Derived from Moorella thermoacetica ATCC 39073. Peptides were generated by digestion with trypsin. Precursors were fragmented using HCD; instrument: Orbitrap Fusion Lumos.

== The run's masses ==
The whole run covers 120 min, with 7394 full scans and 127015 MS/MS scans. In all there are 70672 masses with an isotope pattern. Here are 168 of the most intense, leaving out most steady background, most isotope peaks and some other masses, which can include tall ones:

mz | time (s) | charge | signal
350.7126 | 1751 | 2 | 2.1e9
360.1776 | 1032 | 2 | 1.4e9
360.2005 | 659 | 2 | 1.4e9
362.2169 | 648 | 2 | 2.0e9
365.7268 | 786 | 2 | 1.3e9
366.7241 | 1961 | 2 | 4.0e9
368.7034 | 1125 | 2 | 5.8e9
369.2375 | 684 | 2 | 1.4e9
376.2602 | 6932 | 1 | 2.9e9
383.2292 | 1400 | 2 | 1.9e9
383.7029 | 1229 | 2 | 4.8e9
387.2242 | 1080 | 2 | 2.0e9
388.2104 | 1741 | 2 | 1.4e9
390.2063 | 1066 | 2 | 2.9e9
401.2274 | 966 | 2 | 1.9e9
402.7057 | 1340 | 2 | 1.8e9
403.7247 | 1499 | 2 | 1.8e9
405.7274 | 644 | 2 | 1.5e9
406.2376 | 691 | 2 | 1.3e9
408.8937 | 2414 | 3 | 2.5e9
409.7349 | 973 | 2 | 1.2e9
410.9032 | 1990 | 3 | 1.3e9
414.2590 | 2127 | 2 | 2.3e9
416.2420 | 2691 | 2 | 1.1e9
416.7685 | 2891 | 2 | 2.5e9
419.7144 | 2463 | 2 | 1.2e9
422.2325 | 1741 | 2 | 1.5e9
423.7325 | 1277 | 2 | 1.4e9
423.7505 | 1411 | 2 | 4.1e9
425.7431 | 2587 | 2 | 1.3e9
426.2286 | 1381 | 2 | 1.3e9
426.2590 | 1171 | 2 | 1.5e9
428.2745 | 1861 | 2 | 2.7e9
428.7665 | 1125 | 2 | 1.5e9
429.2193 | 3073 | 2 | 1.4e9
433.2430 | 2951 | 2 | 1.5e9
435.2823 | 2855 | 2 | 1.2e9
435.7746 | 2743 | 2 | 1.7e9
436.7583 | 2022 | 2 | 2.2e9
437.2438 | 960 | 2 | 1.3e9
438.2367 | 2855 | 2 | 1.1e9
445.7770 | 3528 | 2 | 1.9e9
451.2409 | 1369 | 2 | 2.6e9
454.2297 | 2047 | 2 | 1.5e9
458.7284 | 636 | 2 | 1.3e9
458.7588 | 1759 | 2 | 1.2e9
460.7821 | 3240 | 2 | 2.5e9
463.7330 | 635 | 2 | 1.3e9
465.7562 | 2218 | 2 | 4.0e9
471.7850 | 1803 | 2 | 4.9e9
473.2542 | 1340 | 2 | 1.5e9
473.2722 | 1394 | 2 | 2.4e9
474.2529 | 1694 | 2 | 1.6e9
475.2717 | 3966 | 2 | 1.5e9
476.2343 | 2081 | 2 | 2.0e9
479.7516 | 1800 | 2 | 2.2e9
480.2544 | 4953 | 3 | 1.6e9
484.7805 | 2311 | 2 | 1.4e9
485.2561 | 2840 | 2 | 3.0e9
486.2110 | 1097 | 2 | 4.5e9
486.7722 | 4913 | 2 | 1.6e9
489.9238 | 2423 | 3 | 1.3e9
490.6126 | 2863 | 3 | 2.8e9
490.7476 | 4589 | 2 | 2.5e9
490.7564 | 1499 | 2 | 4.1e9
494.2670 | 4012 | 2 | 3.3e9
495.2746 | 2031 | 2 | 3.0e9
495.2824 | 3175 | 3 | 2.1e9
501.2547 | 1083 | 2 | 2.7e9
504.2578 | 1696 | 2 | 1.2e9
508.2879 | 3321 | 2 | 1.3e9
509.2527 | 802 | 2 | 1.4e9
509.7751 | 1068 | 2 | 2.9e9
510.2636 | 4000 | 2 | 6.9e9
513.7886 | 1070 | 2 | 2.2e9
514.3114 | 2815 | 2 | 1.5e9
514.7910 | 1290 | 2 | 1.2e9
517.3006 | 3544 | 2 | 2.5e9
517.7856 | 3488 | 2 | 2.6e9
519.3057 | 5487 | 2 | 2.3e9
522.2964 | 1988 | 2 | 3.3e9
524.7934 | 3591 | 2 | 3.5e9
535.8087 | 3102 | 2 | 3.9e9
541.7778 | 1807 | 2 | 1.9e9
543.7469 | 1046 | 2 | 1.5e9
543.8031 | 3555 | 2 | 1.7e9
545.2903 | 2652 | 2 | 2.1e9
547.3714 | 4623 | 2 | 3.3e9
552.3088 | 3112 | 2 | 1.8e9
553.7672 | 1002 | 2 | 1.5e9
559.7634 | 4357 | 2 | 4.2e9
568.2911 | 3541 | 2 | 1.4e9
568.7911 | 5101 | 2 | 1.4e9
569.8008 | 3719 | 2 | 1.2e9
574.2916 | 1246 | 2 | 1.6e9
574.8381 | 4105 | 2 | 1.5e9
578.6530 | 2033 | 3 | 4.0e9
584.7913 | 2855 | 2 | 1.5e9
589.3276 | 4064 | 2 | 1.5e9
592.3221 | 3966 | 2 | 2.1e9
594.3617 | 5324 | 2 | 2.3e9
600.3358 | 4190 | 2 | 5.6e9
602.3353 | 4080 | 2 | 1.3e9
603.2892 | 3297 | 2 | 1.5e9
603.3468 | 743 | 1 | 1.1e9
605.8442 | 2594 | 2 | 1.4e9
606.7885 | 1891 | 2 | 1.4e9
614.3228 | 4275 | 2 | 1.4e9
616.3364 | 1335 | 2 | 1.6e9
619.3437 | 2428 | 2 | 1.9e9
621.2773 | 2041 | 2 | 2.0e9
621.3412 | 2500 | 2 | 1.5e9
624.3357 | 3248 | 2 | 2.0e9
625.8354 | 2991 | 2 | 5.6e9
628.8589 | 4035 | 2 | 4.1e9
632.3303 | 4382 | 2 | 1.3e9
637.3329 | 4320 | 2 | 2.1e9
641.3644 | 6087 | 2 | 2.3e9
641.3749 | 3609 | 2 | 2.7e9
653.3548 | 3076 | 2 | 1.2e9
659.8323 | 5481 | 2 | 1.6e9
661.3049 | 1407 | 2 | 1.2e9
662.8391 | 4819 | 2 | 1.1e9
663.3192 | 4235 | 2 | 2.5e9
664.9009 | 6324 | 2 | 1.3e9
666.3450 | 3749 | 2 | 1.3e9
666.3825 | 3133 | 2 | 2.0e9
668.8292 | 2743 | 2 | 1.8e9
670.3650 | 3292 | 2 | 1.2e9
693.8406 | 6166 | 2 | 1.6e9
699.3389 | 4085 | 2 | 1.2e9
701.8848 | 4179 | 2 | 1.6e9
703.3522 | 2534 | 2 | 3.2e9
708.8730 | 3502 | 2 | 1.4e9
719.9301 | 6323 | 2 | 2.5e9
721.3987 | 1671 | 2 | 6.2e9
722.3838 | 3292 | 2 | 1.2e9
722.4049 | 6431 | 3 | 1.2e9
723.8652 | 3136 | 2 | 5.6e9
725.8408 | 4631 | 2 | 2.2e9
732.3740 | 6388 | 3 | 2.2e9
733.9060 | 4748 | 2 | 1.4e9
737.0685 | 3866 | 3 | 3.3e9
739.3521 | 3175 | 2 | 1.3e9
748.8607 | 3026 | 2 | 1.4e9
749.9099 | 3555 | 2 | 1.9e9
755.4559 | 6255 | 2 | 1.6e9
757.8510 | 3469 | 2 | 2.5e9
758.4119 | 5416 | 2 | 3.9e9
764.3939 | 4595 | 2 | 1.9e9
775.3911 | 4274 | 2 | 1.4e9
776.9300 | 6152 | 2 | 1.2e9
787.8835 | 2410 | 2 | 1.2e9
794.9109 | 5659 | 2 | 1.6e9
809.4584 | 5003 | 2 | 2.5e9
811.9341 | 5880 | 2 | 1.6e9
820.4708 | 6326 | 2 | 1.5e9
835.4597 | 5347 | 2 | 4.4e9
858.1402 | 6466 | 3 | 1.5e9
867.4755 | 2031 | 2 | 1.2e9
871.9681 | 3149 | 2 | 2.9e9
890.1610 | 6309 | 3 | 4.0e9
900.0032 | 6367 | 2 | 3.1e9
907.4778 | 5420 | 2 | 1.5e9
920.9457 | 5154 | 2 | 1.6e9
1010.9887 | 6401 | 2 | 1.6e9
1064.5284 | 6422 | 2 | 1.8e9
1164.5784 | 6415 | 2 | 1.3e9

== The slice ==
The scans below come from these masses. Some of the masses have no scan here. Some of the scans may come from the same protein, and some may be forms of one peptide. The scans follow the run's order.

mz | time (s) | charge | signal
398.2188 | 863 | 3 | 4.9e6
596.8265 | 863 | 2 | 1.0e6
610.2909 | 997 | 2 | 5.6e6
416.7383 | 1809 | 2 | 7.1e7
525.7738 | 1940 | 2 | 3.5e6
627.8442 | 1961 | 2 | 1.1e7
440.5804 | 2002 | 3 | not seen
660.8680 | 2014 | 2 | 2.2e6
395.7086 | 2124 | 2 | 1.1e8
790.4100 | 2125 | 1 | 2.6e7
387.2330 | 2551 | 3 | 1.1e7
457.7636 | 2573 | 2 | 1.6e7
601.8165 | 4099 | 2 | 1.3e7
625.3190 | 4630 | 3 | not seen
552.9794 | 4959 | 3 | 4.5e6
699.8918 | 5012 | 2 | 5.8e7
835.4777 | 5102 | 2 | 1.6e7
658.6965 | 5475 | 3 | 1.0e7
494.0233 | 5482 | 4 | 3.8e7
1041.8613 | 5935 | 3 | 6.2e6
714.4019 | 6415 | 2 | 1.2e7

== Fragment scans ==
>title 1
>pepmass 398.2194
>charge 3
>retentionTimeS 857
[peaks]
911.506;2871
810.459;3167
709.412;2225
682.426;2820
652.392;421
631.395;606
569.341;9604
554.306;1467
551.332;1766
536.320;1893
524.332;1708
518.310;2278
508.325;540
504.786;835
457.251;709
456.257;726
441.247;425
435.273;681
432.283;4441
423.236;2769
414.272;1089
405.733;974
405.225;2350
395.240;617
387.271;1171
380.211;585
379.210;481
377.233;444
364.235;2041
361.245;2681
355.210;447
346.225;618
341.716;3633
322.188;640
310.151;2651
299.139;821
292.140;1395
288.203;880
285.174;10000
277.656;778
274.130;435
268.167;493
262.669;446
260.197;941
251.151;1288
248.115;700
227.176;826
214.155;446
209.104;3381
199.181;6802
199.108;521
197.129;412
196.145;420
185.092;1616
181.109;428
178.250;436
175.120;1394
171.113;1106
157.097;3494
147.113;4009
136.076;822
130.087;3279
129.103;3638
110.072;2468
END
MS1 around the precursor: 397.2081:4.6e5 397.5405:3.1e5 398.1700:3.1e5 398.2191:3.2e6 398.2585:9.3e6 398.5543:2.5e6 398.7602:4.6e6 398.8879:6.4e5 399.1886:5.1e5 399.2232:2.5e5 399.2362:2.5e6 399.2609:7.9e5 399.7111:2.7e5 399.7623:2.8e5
Plausible peptides:
#1 PSPTTGQHVLR (prob. 0.99)
From: Threonylcarbamoyl-AMP synthase (Moth_2395, Q2RFW2)
What each peak is: y1 +R = 175.120; y2 +L = 288.203; y3 +V = 387.271; y4 +H = 524.332; y4^2 = 262.669; y5 +Q = 652.392; y6 +G = 709.412; y6^2 = 355.210; y7 +T = 810.459; y7^2 = 405.733; y8 +T = 911.506; y8^2 = 456.257; y9^2 +P = 504.786; b2 +PS = 185.092; a2 = 157.097; Imm-H = 110.072

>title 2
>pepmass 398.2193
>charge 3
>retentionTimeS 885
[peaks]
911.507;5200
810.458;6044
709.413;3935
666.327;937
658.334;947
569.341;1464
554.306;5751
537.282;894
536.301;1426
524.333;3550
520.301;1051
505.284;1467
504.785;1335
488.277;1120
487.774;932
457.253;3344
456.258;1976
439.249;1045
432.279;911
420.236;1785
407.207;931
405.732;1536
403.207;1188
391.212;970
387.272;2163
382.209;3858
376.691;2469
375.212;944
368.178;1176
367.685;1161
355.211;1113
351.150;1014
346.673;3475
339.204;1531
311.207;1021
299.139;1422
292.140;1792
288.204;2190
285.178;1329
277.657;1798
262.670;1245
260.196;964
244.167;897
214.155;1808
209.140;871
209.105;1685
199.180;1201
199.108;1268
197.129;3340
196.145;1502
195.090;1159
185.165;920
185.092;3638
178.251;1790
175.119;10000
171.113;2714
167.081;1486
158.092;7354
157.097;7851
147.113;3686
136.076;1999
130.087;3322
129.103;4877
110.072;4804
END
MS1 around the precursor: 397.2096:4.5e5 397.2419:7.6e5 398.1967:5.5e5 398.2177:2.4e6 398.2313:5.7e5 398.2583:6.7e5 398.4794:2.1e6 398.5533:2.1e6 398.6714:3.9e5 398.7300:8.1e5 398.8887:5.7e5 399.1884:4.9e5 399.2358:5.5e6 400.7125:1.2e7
Same precursor as scan 1 and at about the same time. Shared peaks include scan 1's y4^2, y6, y6^2, y7, y7^2, y8, y8^2 and y9^2.
Plausible peptides:
#1 PSPTTGQHVLR (prob. 0.99)
From: Threonylcarbamoyl-AMP synthase (Moth_2395, Q2RFW2)
What each peak is: y1 +R = 175.119; y2 +L = 288.204; y3 +V = 387.272; y4 +H = 524.333; y4^2 = 262.670; y6 +GQ = 709.413; y6^2 = 355.211; y7 +T = 810.458; y7^2 = 405.732; y8 +T = 911.507; y8^2 = 456.258; y9^2 +P = 504.785; b2 +PS = 185.092; y1-NH3 = 158.092; b2-H2O = 167.081; a2 = 157.097; int PT-CO = 171.113; int PT = 199.108; Imm-H = 110.072; y9^2+i = 505.284

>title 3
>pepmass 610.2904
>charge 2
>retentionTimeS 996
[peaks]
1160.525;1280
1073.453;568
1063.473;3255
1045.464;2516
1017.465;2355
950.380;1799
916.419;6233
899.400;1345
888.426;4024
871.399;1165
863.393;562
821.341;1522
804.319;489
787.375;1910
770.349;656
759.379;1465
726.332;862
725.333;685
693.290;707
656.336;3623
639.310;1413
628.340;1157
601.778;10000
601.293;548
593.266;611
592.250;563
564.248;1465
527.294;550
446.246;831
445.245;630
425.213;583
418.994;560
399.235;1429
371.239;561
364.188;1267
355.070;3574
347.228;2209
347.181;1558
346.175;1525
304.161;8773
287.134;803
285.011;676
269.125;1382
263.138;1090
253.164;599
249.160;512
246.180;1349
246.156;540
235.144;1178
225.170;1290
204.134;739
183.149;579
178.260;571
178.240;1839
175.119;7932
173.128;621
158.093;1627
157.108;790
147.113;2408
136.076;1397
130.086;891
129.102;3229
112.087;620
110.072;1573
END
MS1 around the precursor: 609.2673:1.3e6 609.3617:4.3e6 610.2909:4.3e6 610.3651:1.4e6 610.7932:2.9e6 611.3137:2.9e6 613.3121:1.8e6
Plausible peptides:
#1 RLEQEMEER (prob. 0.99)
From: Protease HtpX homolog (htpX, Q2RKK7)
What each peak is: y1 +R = 175.119; y2 +E = 304.161; y4 +ME = 564.248; y5 +E = 693.290; y6 +Q = 821.341; y7 +E = 950.380; y8 +L = 1063.473; b3 +RLE = 399.235; b4 +Q = 527.294; b5 +E = 656.336; b6 +M = 787.375; b7 +E = 916.419; b8 +E = 1045.464; y1-H2O = 157.108; y1-NH3 = 158.093; y2-NH3 = 287.134; y6-NH3 = 804.319; b2-NH3 = 253.164; b5-NH3 = 639.310; b6-NH3 = 770.349; b7-NH3 = 899.400; a3 = 371.239; a5 = 628.340; a6 = 759.379; a7 = 888.426; a8 = 1017.465; parent-NH3^2 = 601.778; Imm-R-NH3 = 112.087

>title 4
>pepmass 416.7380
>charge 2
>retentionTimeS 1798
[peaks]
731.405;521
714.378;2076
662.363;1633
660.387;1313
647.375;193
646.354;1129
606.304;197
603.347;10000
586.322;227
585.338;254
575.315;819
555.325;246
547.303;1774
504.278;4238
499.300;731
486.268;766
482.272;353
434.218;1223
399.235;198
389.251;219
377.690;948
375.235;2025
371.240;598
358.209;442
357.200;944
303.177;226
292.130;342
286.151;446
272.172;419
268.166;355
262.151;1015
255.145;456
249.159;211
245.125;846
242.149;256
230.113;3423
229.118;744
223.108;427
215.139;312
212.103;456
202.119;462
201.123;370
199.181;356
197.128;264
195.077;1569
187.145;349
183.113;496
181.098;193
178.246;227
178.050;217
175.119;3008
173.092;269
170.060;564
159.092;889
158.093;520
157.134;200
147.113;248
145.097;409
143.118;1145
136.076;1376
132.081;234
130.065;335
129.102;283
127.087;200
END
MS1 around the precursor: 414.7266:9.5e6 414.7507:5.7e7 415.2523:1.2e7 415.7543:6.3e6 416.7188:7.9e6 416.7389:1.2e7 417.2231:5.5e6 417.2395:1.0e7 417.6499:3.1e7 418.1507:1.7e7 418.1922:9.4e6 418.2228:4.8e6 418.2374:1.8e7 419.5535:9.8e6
Plausible peptides:
#1 ATLLMQR (prob. 0.90)
From: Threonylcarbamoyl-AMP synthase (Moth_2395, Q2RFW2)
What each peak is: y1 +R = 175.119; y2 +Q = 303.177; y3 +M = 434.218; y4 +L = 547.303; y5 +L = 660.387; b2 +AT = 173.092; y1-NH3 = 158.093; y2-NH3 = 286.151; b3-H2O = 268.166; a2 = 145.097

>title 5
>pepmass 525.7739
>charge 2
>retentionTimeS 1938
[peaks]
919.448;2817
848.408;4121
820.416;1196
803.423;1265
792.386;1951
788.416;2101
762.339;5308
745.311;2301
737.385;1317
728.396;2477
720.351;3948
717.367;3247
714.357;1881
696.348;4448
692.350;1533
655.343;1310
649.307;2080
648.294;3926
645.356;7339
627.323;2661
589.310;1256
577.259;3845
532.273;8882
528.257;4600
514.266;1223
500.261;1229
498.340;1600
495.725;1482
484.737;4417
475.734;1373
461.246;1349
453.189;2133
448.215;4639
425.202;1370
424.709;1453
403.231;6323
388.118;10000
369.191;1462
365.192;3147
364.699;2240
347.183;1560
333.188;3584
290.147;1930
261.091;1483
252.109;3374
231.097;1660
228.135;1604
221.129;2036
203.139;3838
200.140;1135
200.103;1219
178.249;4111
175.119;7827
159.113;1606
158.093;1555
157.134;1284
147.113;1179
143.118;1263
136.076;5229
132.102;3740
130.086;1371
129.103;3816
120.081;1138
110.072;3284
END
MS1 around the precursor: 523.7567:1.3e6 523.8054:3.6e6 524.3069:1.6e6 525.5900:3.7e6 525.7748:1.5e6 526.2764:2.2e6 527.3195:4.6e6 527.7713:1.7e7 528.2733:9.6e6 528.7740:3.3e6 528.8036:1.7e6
Plausible peptides:
#1 MPSHPVAQAL (prob. 0.98)
From: Threonylcarbamoyl-AMP synthase (Moth_2395, Q2RFW2)
What each peak is: y1 +L = 132.102; y2 +A = 203.139; b4 = 453.189; b6 +PV = 649.307; b7 +A = 720.351; b8 +Q = 848.408; b8^2 = 424.709; b9 +A = 919.448; a7 = 692.350; a8 = 820.416; Imm-H = 110.072

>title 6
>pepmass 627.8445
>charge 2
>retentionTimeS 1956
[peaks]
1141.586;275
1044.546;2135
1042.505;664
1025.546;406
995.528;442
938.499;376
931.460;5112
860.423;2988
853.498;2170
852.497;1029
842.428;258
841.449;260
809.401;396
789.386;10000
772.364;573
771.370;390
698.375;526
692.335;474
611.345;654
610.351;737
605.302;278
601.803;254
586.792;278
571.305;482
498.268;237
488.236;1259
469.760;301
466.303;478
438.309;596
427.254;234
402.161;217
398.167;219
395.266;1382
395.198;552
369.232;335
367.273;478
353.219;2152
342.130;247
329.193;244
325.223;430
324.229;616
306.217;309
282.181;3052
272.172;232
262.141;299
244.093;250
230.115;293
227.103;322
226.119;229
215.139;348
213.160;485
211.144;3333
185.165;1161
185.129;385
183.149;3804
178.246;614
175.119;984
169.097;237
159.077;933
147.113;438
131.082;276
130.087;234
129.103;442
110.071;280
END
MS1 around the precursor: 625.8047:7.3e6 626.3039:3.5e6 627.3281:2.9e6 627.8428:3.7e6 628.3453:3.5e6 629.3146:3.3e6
Plausible peptides:
#1 LPIAAPSANTSGR (prob. 0.99)
From: Threonylcarbamoyl-AMP synthase (Moth_2395, Q2RFW2)
What each peak is: y1 +R = 175.119; y6 = 605.302; y7 +S = 692.335; y8 +P = 789.386; y8^2 = 395.198; y9 +A = 860.423; y10 +A = 931.460; y11 +I = 1044.546; y12^2 +P = 571.305; b2 +LP = 211.144; b3 +I = 324.229; b4 +A = 395.266; b5 +A = 466.303; y8-H2O = 771.370; y8-NH3 = 772.364; b3-H2O = 306.217; a2 = 183.149; a4 = 367.273; a5 = 438.309; int SA-CO = 131.082; int SA = 159.077; int AP = 169.097; int IA = 185.129; int PIA = 282.181; int PIAA = 353.219

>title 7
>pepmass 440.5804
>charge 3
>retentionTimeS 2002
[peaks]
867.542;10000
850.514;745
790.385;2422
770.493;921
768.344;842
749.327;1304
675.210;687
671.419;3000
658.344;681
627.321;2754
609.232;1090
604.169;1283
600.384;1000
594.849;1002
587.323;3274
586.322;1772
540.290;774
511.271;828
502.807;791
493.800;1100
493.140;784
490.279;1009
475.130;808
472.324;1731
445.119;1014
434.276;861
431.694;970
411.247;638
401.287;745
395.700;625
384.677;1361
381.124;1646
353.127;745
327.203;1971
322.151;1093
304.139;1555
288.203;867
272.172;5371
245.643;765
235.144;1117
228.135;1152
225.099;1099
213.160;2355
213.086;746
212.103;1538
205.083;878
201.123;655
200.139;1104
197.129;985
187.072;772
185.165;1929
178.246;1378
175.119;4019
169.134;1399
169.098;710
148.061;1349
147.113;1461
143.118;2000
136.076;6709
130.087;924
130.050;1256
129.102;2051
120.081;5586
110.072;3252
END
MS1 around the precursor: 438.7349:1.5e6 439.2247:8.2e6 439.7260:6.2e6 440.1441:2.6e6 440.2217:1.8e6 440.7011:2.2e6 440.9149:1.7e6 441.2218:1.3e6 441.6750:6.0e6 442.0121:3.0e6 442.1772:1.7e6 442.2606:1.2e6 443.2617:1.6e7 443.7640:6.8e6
Plausible peptides:
#1 MPSHPVAQALIR (prob. 0.99)
From: Threonylcarbamoyl-AMP synthase (Moth_2395, Q2RFW2)
What each peak is: y1 +R = 175.119; y2 +I = 288.203; y3 +L = 401.287; y4 +A = 472.324; y5 +Q = 600.384; y6 +A = 671.419; y7 +V = 770.493; y8 +P = 867.542; y8^2 = 434.276; y9^2 +H = 502.807; y11^2 +PS = 594.849; y8-NH3 = 850.514; int PSH-H2O = 304.139; int PSH = 322.151; Imm-H = 110.072

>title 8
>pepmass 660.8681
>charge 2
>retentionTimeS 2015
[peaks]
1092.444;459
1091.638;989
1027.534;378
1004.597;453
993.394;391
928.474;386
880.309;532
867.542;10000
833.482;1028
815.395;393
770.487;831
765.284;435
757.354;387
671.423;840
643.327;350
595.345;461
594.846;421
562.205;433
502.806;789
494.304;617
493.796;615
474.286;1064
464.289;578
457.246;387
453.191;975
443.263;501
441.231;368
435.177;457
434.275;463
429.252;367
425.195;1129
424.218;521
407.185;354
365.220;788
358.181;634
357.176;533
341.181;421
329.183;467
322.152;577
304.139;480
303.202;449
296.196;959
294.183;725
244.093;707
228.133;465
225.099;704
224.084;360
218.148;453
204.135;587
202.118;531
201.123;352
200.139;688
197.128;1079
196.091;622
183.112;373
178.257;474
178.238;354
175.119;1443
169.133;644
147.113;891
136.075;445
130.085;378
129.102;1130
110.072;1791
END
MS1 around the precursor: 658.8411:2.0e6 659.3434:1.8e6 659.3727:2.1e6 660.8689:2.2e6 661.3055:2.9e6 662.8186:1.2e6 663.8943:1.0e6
Plausible peptides:
#1 MPSHPVAQALIR picked at isotope +1 (prob. 0.99)
From: Threonylcarbamoyl-AMP synthase (Moth_2395, Q2RFW2)
What each peak is: y1 +R = 175.119; y6 = 671.423; y7 +V = 770.487; y8 +P = 867.542; y8^2 = 434.275; y9 +H = 1004.597; y9^2 = 502.806; y10 +S = 1091.638; y11^2 +P = 594.846; b4 = 453.191; b4-H2O = 435.177; a4 = 425.195; int PSH-H2O = 304.139; int PSH = 322.152; Imm-H = 110.072; y11^2+i = 595.345

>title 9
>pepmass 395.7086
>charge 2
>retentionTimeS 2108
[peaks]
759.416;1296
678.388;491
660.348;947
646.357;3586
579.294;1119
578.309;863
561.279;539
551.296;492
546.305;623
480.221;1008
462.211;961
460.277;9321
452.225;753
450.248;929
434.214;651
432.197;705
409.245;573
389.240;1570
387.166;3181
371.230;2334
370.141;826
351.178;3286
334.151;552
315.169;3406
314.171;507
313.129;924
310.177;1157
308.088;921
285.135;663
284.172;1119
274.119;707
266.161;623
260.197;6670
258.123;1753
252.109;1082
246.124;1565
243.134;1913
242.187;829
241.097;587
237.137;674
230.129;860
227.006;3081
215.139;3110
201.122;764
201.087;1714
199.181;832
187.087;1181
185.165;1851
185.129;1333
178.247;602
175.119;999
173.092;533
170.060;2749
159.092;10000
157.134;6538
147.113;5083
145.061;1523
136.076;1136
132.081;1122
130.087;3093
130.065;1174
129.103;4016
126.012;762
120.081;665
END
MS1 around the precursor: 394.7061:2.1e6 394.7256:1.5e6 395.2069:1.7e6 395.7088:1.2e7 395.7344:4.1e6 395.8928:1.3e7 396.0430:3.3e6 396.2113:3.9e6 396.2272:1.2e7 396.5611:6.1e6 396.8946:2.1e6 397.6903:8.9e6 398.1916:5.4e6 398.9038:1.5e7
Plausible peptides:
#1 GSWAELK (prob. 0.98)
From: Protein translocase subunit SecE (secE, Q2RFN3)
What each peak is: y1 +K = 147.113; y2 +L = 260.197; y3 +E = 389.240; y4 +A = 460.277; y5 +W = 646.357; b2 +GS = 145.061; y1-H2O = 129.103; y1-NH3 = 130.087; y2-H2O = 242.187; y3-H2O = 371.230; y5-NH3^2 = 315.169; b3-H2O = 313.129; int AE-CO = 173.092; int AE = 201.087; int EL-CO = 215.139; int WA-CO = 230.129; int EL = 243.134; int SW-CO = 246.124; int WA = 258.123; int SW = 274.119; int AEL = 314.171; int WAE = 387.166; Imm-W = 159.092

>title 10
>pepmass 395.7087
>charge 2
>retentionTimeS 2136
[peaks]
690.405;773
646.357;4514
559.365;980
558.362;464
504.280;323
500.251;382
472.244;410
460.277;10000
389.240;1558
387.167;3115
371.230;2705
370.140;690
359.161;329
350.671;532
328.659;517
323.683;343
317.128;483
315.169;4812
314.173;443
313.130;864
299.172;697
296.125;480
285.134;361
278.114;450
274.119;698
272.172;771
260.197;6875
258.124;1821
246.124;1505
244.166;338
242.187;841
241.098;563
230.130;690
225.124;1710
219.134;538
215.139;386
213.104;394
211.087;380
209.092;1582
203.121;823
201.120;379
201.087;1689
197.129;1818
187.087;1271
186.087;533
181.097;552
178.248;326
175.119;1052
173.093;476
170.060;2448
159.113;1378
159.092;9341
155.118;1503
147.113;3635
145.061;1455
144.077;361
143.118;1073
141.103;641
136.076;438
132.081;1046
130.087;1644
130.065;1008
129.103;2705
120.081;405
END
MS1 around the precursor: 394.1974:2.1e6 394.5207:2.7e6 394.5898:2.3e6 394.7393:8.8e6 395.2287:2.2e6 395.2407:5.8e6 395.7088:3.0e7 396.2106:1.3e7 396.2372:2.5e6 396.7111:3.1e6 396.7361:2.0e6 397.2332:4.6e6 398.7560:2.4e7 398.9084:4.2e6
Same precursor as scan 9 and at about the same time. Shared peaks include scan 9's b2, y1, y2, y3, y4 and y5.
Plausible peptides:
#1 GSWAELK (prob. 0.99)
From: Protein translocase subunit SecE (secE, Q2RFN3)
What each peak is: y1 +K = 147.113; y2 +L = 260.197; y3 +E = 389.240; y4 +A = 460.277; y5 +W = 646.357; y5^2 = 323.683; b2 +GS = 145.061; y1-H2O = 129.103; y1-NH3 = 130.087; y2-H2O = 242.187; y3-H2O = 371.230; y5-NH3^2 = 315.169; b3-H2O = 313.130; int AE-CO = 173.093; int AE = 201.087; int WA-CO = 230.130; int SW-CO = 246.124; int WA = 258.124; int SW = 274.119; int AEL = 314.173; int WAE = 387.167; int WAEL = 500.251; Imm-W = 159.092

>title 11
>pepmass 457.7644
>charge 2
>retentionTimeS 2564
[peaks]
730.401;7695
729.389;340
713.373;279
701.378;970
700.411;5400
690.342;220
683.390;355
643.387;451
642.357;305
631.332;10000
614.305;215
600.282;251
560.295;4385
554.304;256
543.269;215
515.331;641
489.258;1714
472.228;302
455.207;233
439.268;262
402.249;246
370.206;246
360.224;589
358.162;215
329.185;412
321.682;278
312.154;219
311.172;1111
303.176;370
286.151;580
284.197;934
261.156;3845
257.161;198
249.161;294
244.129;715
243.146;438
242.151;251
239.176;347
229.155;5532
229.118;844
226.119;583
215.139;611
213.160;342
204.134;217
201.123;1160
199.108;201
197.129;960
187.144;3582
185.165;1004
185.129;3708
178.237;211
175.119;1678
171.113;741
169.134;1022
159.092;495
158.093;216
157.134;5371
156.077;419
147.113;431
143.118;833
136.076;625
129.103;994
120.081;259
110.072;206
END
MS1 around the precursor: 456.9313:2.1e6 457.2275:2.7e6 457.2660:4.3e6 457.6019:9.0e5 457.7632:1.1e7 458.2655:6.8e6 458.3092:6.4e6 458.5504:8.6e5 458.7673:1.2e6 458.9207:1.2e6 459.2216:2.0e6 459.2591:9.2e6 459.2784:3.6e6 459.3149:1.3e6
Plausible peptides:
#1 ALVAAWQR (prob. 0.99)
From: Threonylcarbamoyl-AMP synthase (Moth_2395, Q2RFW2)
What each peak is: y1 +R = 175.119; y2 +Q = 303.176; y3 +W = 489.258; y4 +A = 560.295; y5 +A = 631.332; y6 +V = 730.401; b2 +AL = 185.129; b3 +V = 284.197; y1-NH3 = 158.093; y2-NH3 = 286.151; y3-NH3 = 472.228; y4-NH3 = 543.269; y5-NH3 = 614.305; y6-NH3 = 713.373; a2 = 157.134; int VA-CO = 143.118; int VA = 171.113; int LV-CO = 185.165; int LV = 213.160; int VAA = 242.151; Imm-W = 159.092
Probable second peptide in the scan: TLGQLNLR (2+), giving b2 = 215.139; y3 = 402.249; y4 = 515.331; y5 = 643.387; y6 = 700.411

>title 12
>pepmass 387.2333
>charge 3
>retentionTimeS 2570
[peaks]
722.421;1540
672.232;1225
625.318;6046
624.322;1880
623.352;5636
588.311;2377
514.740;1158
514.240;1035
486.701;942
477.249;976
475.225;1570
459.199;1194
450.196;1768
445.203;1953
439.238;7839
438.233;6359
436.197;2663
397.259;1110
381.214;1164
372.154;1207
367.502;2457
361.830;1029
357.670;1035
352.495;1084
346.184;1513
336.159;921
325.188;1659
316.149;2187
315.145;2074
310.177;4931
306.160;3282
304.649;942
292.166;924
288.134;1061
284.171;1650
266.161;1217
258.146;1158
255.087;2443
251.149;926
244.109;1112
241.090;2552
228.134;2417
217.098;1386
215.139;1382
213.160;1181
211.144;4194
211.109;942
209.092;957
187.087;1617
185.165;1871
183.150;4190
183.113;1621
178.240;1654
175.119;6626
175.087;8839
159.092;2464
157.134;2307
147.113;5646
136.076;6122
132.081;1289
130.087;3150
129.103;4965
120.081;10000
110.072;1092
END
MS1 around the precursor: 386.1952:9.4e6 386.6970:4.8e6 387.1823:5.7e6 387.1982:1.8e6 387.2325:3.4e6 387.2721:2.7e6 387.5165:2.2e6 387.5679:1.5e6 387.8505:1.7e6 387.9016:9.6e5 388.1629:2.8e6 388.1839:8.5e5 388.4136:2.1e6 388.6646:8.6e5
Plausible peptides:
#1 INPLVPELHK (prob. 0.99)
From: Threonylcarbamoyl-AMP synthase (Moth_2395, Q2RFW2)
What each peak is: y1 +K = 147.113; y2 +H = 284.171; y3 +L = 397.259; y5 +PE = 623.352; y6 +V = 722.421; b2 +IN = 228.134; b3 +P = 325.188; y1-H2O = 129.103; y1-NH3 = 130.087; y2-H2O = 266.161; b2-NH3 = 211.109; Imm-H = 110.072

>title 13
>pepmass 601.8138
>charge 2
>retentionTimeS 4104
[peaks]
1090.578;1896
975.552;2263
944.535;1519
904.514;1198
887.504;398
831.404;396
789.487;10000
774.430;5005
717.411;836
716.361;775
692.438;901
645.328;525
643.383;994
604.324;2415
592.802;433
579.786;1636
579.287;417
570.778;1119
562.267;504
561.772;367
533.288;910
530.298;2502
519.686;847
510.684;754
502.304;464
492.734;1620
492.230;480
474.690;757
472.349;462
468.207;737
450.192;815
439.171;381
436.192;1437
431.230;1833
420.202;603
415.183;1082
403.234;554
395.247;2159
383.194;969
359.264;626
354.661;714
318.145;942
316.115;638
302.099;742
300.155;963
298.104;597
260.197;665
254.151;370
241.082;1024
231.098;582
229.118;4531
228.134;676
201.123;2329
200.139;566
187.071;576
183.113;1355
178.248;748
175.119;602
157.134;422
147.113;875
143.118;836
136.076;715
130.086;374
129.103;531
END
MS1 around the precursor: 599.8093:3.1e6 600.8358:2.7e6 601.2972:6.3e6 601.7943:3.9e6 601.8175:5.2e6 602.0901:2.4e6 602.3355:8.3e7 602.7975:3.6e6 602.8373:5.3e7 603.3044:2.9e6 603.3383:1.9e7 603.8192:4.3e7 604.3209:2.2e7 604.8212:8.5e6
Plausible peptides:
#1 EEGIGLAIMNR (prob. 0.99)
From: Threonylcarbamoyl-AMP synthase (Moth_2395, Q2RFW2)
What each peak is: y1 +R = 175.119; y3 +MN = 420.202; y4 +I = 533.288; y5 +A = 604.324; y6 +L = 717.411; y7 +G = 774.430; y9 +GI = 944.535; b3 +EEG = 316.115; b2-H2O = 241.082; b3-H2O = 298.104; b5-H2O = 468.207; a2 = 231.098; int GIG = 228.134
Probable second peptide in the scan: LDADPGYLVIK (2+), giving y1 = 147.113; b2 = 229.118; y2 = 260.197; b3 = 300.155; y3 = 359.264; b4 = 415.183; y4 = 472.349; y6 = 692.438; y7 = 789.487; y8 = 904.514; y9 = 975.552; y10 = 1090.578

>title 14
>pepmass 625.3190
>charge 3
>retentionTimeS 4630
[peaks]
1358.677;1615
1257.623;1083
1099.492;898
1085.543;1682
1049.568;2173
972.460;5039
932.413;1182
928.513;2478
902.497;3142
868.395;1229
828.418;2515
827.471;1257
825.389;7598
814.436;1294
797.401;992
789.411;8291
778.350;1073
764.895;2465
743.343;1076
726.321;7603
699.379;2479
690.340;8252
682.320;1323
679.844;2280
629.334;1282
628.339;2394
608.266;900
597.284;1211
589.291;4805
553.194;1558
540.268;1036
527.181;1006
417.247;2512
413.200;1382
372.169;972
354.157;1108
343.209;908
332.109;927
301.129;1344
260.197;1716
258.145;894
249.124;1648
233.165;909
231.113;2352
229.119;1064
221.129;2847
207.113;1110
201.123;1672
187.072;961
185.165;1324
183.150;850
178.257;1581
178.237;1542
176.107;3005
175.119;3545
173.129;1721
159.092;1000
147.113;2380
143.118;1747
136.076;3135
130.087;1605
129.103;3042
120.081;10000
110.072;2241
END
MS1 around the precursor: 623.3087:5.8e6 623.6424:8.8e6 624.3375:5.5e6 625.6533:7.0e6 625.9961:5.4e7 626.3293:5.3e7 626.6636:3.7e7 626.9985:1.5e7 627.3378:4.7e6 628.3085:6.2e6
Plausible peptides:
#1 HYAPAGEVFLVTGDLER (prob. 0.99)
From: Threonylcarbamoyl-AMP synthase (Moth_2395, Q2RFW2)
What each peak is: y1 +R = 175.119; y3 +LE = 417.247; y5 +GD = 589.291; y6 +T = 690.340; y7 +V = 789.411; y8 +L = 902.497; y9 +F = 1049.568; b2 +HY = 301.129; b3 +A = 372.169; b6 +PAG = 597.284; b7 +E = 726.321; b8 +V = 825.389; b8^2 = 413.200; b9 +F = 972.460; b10 +L = 1085.543; b3-H2O = 354.157; a8 = 797.401; int VT-CO = 173.129; int GE = 187.072; int VT = 201.123; int EV = 229.119; int VTG = 258.145; Imm-H = 110.072; Imm-F = 120.081; Imm-Y = 136.076

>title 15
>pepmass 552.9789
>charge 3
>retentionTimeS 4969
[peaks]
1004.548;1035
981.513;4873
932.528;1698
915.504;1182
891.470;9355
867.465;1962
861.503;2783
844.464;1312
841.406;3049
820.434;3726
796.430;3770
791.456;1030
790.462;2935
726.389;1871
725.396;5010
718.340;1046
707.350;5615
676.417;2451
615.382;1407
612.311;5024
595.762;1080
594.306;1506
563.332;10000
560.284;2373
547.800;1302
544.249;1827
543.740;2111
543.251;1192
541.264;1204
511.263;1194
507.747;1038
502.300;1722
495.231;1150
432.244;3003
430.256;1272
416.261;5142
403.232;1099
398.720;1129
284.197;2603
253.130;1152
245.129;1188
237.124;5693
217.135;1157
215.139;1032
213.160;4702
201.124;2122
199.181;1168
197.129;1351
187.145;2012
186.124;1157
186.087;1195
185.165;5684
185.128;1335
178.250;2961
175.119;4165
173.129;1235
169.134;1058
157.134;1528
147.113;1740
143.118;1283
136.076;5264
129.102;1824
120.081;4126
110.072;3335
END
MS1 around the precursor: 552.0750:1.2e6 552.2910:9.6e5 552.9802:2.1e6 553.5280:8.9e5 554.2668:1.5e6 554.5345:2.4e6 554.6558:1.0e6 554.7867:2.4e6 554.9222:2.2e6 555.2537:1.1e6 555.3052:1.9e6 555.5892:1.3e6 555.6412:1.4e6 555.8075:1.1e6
Plausible peptides:
#1 RQPETIAANLFGALR (prob. 0.99)
From: Threonylcarbamoyl-AMP synthase (Moth_2395, Q2RFW2)
What each peak is: y1 +R = 175.119; y4 +GAL = 416.261; y5 +F = 563.332; y6 +L = 676.417; y7 +N = 790.462; y8 +A = 861.503; y9 +A = 932.528; b4 = 511.263; b5 +T = 612.311; b6 +I = 725.396; b7 +A = 796.430; b7^2 = 398.720; b8 +A = 867.465; b9 +N = 981.513; b10^2 +L = 547.800; y8-NH3 = 844.464; y9-NH3 = 915.504; b5-H2O = 594.306; Imm-F = 120.081

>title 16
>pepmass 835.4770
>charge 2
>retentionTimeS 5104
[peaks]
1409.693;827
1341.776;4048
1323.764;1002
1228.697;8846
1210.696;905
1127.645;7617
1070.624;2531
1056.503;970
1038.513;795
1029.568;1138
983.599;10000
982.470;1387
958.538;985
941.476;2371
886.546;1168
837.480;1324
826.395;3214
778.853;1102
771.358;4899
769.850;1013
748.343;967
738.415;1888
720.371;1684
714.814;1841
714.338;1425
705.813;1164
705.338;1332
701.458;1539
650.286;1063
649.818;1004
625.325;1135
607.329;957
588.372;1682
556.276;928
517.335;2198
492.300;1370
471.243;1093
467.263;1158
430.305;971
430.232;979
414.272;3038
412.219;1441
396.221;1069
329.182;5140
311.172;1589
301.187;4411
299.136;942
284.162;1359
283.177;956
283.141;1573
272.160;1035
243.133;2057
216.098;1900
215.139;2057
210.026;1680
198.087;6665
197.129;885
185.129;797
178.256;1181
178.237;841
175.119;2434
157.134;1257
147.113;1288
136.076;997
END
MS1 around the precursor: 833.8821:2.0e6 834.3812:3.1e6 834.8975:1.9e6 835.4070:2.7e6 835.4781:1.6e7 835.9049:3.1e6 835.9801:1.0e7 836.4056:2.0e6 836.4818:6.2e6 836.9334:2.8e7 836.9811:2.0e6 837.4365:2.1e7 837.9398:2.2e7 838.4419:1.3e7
Plausible peptides:
#1 GSAILTGSPGQLASALVK (prob. 0.99)
From: Protease HtpX homolog (htpX, Q2RKK7)
What each peak is: y1 +K = 147.113; y4 +ALV = 430.305; y5 +S = 517.335; y6 +A = 588.372; y7 +L = 701.458; y9 +GQ = 886.546; y10 +P = 983.599; y10^2 = 492.300; y11 +S = 1070.624; y12 +G = 1127.645; y13 +T = 1228.697; y14 +L = 1341.776; b3 +GSA = 216.098; b4 +I = 329.182; y14-H2O = 1323.764; b3-H2O = 198.087; b4-H2O = 311.172; a4 = 301.187; int AI-CO = 157.134; int AI = 185.129; int LT-H2O = 197.129; int LT = 215.139; int SAI = 272.160; int PGQ = 283.141; int GSPG = 299.136; int PGQLA = 467.263

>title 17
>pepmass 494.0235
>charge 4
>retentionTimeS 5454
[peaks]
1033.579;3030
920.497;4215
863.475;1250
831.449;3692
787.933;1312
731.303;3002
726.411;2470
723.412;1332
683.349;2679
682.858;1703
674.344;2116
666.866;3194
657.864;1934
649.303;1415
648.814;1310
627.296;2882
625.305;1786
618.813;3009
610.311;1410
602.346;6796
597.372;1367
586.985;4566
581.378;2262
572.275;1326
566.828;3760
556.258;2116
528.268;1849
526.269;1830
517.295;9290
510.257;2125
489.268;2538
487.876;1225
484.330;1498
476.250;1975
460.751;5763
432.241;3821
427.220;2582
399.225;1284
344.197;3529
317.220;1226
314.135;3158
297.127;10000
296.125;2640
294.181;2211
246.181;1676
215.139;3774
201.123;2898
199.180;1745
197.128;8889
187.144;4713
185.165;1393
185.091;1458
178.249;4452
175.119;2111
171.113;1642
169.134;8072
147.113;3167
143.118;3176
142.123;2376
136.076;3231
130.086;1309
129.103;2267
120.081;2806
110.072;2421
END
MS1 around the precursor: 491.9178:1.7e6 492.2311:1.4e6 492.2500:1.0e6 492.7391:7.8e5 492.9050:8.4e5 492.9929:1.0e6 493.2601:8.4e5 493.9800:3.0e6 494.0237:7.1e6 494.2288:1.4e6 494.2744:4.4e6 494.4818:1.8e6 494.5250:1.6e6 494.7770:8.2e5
Plausible peptides:
#1 LTPSELEAVLGHELTHVK (prob. 0.99)
From: Protease HtpX homolog (htpX, Q2RKK7)
What each peak is: y1 +K = 147.113; y2 +V = 246.181; y5 +LTH = 597.372; y6 +E = 726.411; y7 +H = 863.475; y7^2 = 432.241; y8 +G = 920.497; y8^2 = 460.751; y9 +L = 1033.579; y9^2 = 517.295; y10^2 +V = 566.828; y11^2 +A = 602.346; y12^2 +E = 666.866; y13^2 +L = 723.412; y14^2 +E = 787.933; y15^2 +S = 831.449; y16^3 +P = 586.985; b2 +LT = 215.139; b4 +PS = 399.225; b5 +E = 528.268; y1-H2O = 129.103; y1-NH3 = 130.086; y12-H2O^2 = 657.864; b2-H2O = 197.128; b3-H2O = 294.181; b5-H2O = 510.257; a2 = 187.144; int AV-CO = 143.118; int AV = 171.113; int PS = 185.091; int PSE-H2O = 296.125; int PSE = 314.135; int PSEL = 427.220; int PSELE = 556.258; int PSELEA = 627.296; Imm-H = 110.072

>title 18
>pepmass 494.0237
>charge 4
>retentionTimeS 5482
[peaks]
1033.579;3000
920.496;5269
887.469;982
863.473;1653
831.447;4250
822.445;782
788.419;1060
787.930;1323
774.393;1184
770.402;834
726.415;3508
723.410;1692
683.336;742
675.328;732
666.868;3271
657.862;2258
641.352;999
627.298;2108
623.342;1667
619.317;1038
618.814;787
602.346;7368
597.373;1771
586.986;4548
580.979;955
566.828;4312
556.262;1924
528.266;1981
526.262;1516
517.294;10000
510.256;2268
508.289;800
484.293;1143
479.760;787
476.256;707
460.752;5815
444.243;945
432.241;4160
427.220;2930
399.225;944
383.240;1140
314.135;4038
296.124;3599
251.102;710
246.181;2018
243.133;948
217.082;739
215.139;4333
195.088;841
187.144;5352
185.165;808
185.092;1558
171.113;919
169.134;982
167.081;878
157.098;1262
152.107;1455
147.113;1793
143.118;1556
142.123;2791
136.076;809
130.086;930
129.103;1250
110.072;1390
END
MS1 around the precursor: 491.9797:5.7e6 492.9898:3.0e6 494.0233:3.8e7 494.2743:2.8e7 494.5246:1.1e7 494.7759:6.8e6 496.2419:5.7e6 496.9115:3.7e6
Same precursor as scan 17 and at about the same time. Shared peaks include scan 17's y9^2, y10^2, y11^2, y12^2, y13^2, y14^2, y15^2 and y16^3.
Plausible peptides:
#1 LTPSELEAVLGHELTHVK (prob. 0.99)
From: Protease HtpX homolog (htpX, Q2RKK7)
What each peak is: y1 +K = 147.113; y2 +V = 246.181; y3 +H = 383.240; y4 +T = 484.293; y5 +L = 597.373; y6 +E = 726.415; y7 +H = 863.473; y7^2 = 432.241; y8 +G = 920.496; y8^2 = 460.752; y9 +L = 1033.579; y9^2 = 517.294; y10^2 +V = 566.828; y11^2 +A = 602.346; y12^2 +E = 666.868; y13^2 +L = 723.410; y14^2 +E = 787.930; y15^2 +S = 831.447; y16^3 +P = 586.986; b2 +LT = 215.139; b4 +PS = 399.225; b5 +E = 528.266; b6 +L = 641.352; y1-H2O = 129.103; y1-NH3 = 130.086; y9-H2O^2 = 508.289; y12-H2O^2 = 657.862; y15-H2O^2 = 822.445; b5-H2O = 510.256; b6-H2O = 623.342; a2 = 187.144; int AV-CO = 143.118; int PS-CO = 157.098; int PS-H2O = 167.081; int AV = 171.113; int PS = 185.092; int GH = 195.088; int SE = 217.082; int EL = 243.133; int PSE-H2O = 296.124; int PSE = 314.135; int PSEL = 427.220; int PSELE = 556.262; int PSELEA = 627.298; Imm-H = 110.072

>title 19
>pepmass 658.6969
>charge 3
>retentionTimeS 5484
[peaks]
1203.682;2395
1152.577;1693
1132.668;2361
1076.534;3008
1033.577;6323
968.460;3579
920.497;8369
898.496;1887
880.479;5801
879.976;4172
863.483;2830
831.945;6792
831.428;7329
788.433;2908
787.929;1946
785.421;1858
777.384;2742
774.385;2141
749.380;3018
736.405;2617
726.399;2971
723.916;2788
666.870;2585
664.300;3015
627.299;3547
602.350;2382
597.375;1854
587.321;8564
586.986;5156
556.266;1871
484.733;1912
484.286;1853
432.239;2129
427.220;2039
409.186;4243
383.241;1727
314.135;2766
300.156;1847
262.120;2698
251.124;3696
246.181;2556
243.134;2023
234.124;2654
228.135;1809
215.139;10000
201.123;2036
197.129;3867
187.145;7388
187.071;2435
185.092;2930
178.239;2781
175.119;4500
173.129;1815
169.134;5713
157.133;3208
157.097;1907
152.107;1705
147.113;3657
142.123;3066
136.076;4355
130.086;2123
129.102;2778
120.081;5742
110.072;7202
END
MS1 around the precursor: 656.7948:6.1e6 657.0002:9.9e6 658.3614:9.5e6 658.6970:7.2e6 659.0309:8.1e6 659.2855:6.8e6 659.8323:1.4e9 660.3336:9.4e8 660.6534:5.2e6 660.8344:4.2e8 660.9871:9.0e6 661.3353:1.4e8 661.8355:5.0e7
Plausible peptides:
#1 LTPSELEAVLGHELTHVK picked at isotope +1 (prob. 0.99)
From: Protease HtpX homolog (htpX, Q2RKK7)
What each peak is: y1 +K = 147.113; y2 +V = 246.181; y3 +H = 383.241; y4 +T = 484.286; y5 +L = 597.375; y7 +HE = 863.483; y7^2 = 432.239; y8 +G = 920.497; y9 +L = 1033.577; y10 +V = 1132.668; y11 +A = 1203.682; y11^2 = 602.350; y12^2 +E = 666.870; y14^2 +EL = 787.929; y16^2 +PS = 879.976; y16^3 = 586.986; b2 +LT = 215.139; y1-H2O = 129.102; y1-NH3 = 130.086; b2-H2O = 197.129; b14-H2O^2 = 736.405; a2 = 187.145; int EAV = 300.156; int PSE = 314.135; int PSEL = 427.220; int PSELE = 556.266; int PSELEA = 627.299; Imm-H = 110.072; y16^3+i = 587.321; y14^2+i = 788.433; y16^2+i = 880.479

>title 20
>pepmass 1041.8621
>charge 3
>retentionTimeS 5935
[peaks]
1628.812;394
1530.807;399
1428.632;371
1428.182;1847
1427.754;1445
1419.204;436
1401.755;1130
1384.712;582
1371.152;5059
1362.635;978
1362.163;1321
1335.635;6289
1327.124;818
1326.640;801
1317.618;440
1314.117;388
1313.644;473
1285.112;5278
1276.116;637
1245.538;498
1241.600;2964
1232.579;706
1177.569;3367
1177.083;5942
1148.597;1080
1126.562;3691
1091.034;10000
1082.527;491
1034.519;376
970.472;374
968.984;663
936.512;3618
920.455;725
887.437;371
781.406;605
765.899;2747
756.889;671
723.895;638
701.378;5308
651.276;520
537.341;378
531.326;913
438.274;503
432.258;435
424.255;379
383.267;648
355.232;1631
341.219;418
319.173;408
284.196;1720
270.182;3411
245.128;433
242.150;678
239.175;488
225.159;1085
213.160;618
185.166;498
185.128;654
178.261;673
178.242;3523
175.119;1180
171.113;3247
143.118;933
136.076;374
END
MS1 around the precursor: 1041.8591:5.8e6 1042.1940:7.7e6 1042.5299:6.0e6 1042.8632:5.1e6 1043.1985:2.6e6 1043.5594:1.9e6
Plausible peptides:
#1 VAVLATSETAPFYQDEPRPDYLEVLGSR (prob. 0.99)
From: Threonylcarbamoyl-AMP synthase (Moth_2395, Q2RFW2)
What each peak is: y1 +R = 175.119; y3 +GS = 319.173; y4 +L = 432.258; y5 +V = 531.326; y8 +YLE = 936.512; y10 +PD = 1148.597; y12 +PR = 1401.755; y12^2 = 701.378; y13 +E = 1530.807; y13^2 = 765.899; y15^2 +QD = 887.437; y16^2 +Y = 968.984; y18^2 +PF = 1091.034; y19^2 +A = 1126.562; y20^2 +T = 1177.083; y21^2 +E = 1241.600; y22^2 +S = 1285.112; y23^2 +T = 1335.635; y24^2 +A = 1371.152; b2 +VA = 171.113; b3 +V = 270.182; b4 +L = 383.267; y2-NH3 = 245.128; y9-NH3 = 1034.519; y12-NH3 = 1384.712; y13-H2O^2 = 756.889; y14-NH3 = 1628.812; y18-NH3^2 = 1082.527; y21-H2O^2 = 1232.579; y22-H2O^2 = 1276.116; y23-H2O^2 = 1326.640; y23-NH3^2 = 1327.124; y24-H2O^2 = 1362.163; y24-NH3^2 = 1362.635; y25-NH3^2 = 1419.204; b6-H2O = 537.341; a2 = 143.118; int LA = 185.128; int VL-CO = 185.166; int VL = 213.160; int AVL = 284.196; int AVLA = 355.232; int PFYQD = 651.276; Imm-Y = 136.076

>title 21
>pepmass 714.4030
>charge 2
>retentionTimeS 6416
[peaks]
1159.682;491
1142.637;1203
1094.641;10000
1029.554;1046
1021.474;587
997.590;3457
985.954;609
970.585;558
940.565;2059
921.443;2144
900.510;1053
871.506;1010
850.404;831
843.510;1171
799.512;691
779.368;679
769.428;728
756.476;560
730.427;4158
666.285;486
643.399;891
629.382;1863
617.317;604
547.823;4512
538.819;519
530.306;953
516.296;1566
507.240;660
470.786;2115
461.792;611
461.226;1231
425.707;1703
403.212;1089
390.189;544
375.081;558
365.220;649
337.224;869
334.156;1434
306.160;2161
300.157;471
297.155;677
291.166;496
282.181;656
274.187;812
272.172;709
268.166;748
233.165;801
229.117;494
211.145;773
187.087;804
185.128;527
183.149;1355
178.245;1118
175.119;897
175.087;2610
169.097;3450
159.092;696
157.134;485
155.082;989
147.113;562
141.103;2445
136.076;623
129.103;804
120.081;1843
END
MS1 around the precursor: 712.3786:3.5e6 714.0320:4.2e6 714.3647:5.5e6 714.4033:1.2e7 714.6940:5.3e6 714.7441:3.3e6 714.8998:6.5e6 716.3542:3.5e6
Plausible peptides:
#1 FWPGPLTLIMPR (prob. 0.90)
From: Threonylcarbamoyl-AMP synthase (Moth_2395, Q2RFW2)
What each peak is: y1 +R = 175.119; y2 +P = 272.172; y3 +M = 403.212; y4 +I = 516.296; y5 +L = 629.382; y6 +T = 730.427; y7 +L = 843.510; y8 +P = 940.565; y8^2 = 470.786; y9 +G = 997.590; y10 +P = 1094.641; y10^2 = 547.823; b2 +FW = 334.156; y10-H2O^2 = 538.819; a2 = 306.160; int PG = 155.082; int PL-CO = 183.149; int PL = 211.145; int GPL = 268.166; int PGPL = 365.220; Imm-F = 120.081; Imm-W = 159.092

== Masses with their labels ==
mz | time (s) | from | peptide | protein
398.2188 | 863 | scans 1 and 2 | PSPTTGQHVLR | Threonylcarbamoyl-AMP synthase (Q2RFW2)
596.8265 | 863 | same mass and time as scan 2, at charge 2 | PSPTTGQHVLR | Threonylcarbamoyl-AMP synthase (Q2RFW2)
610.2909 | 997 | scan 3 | RLEQEMEER | htpX
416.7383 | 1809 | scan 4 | ATLLMQR | Threonylcarbamoyl-AMP synthase (Q2RFW2)
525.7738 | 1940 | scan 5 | MPSHPVAQAL | Threonylcarbamoyl-AMP synthase (Q2RFW2)
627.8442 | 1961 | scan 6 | LPIAAPSANTSGR | Threonylcarbamoyl-AMP synthase (Q2RFW2)
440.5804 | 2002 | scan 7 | MPSHPVAQALIR | Threonylcarbamoyl-AMP synthase (Q2RFW2)
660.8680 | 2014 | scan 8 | MPSHPVAQALIR picked at isotope +1 | Threonylcarbamoyl-AMP synthase (Q2RFW2)
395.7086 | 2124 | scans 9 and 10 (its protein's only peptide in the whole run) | GSWAELK | secE (rests on one peptide)
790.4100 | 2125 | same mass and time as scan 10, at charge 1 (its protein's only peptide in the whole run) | GSWAELK | secE (rests on one peptide)
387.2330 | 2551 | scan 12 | INPLVPELHK | Threonylcarbamoyl-AMP synthase (Q2RFW2)
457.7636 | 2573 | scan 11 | ALVAAWQR | Threonylcarbamoyl-AMP synthase (Q2RFW2)
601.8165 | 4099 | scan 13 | EEGIGLAIMNR | Threonylcarbamoyl-AMP synthase (Q2RFW2)
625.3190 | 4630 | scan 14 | HYAPAGEVFLVTGDLER | Threonylcarbamoyl-AMP synthase (Q2RFW2)
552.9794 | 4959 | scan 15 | RQPETIAANLFGALR | Threonylcarbamoyl-AMP synthase (Q2RFW2)
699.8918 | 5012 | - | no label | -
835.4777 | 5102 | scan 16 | GSAILTGSPGQLASALVK | htpX
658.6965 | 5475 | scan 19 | LTPSELEAVLGHELTHVK picked at isotope +1 | htpX
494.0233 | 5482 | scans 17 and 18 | LTPSELEAVLGHELTHVK | htpX
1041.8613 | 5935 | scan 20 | VAVLATSETAPFYQDEPRPDYLEVLGSR | Threonylcarbamoyl-AMP synthase (Q2RFW2)
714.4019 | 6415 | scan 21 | FWPGPLTLIMPR | Threonylcarbamoyl-AMP synthase (Q2RFW2)

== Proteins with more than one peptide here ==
- Scans 1, 2, 4, 5, 6, 7, 8, 11, 12, 13, 14, 15, 20 and 21: 12 peptides of Threonylcarbamoyl-AMP synthase (Moth_2395, Q2RFW2). These scans cover residues 8-17, 87-105, 124-135, 139-162, 236-252, 259-266, 271-313 and 330-340 of its 352 residues.
- Scans 3, 16, 17, 18 and 19: 3 peptides of Protease HtpX homolog (htpX, Q2RKK7). These scans cover residues 129-146, 221-238 and 290-298 of its 299 residues.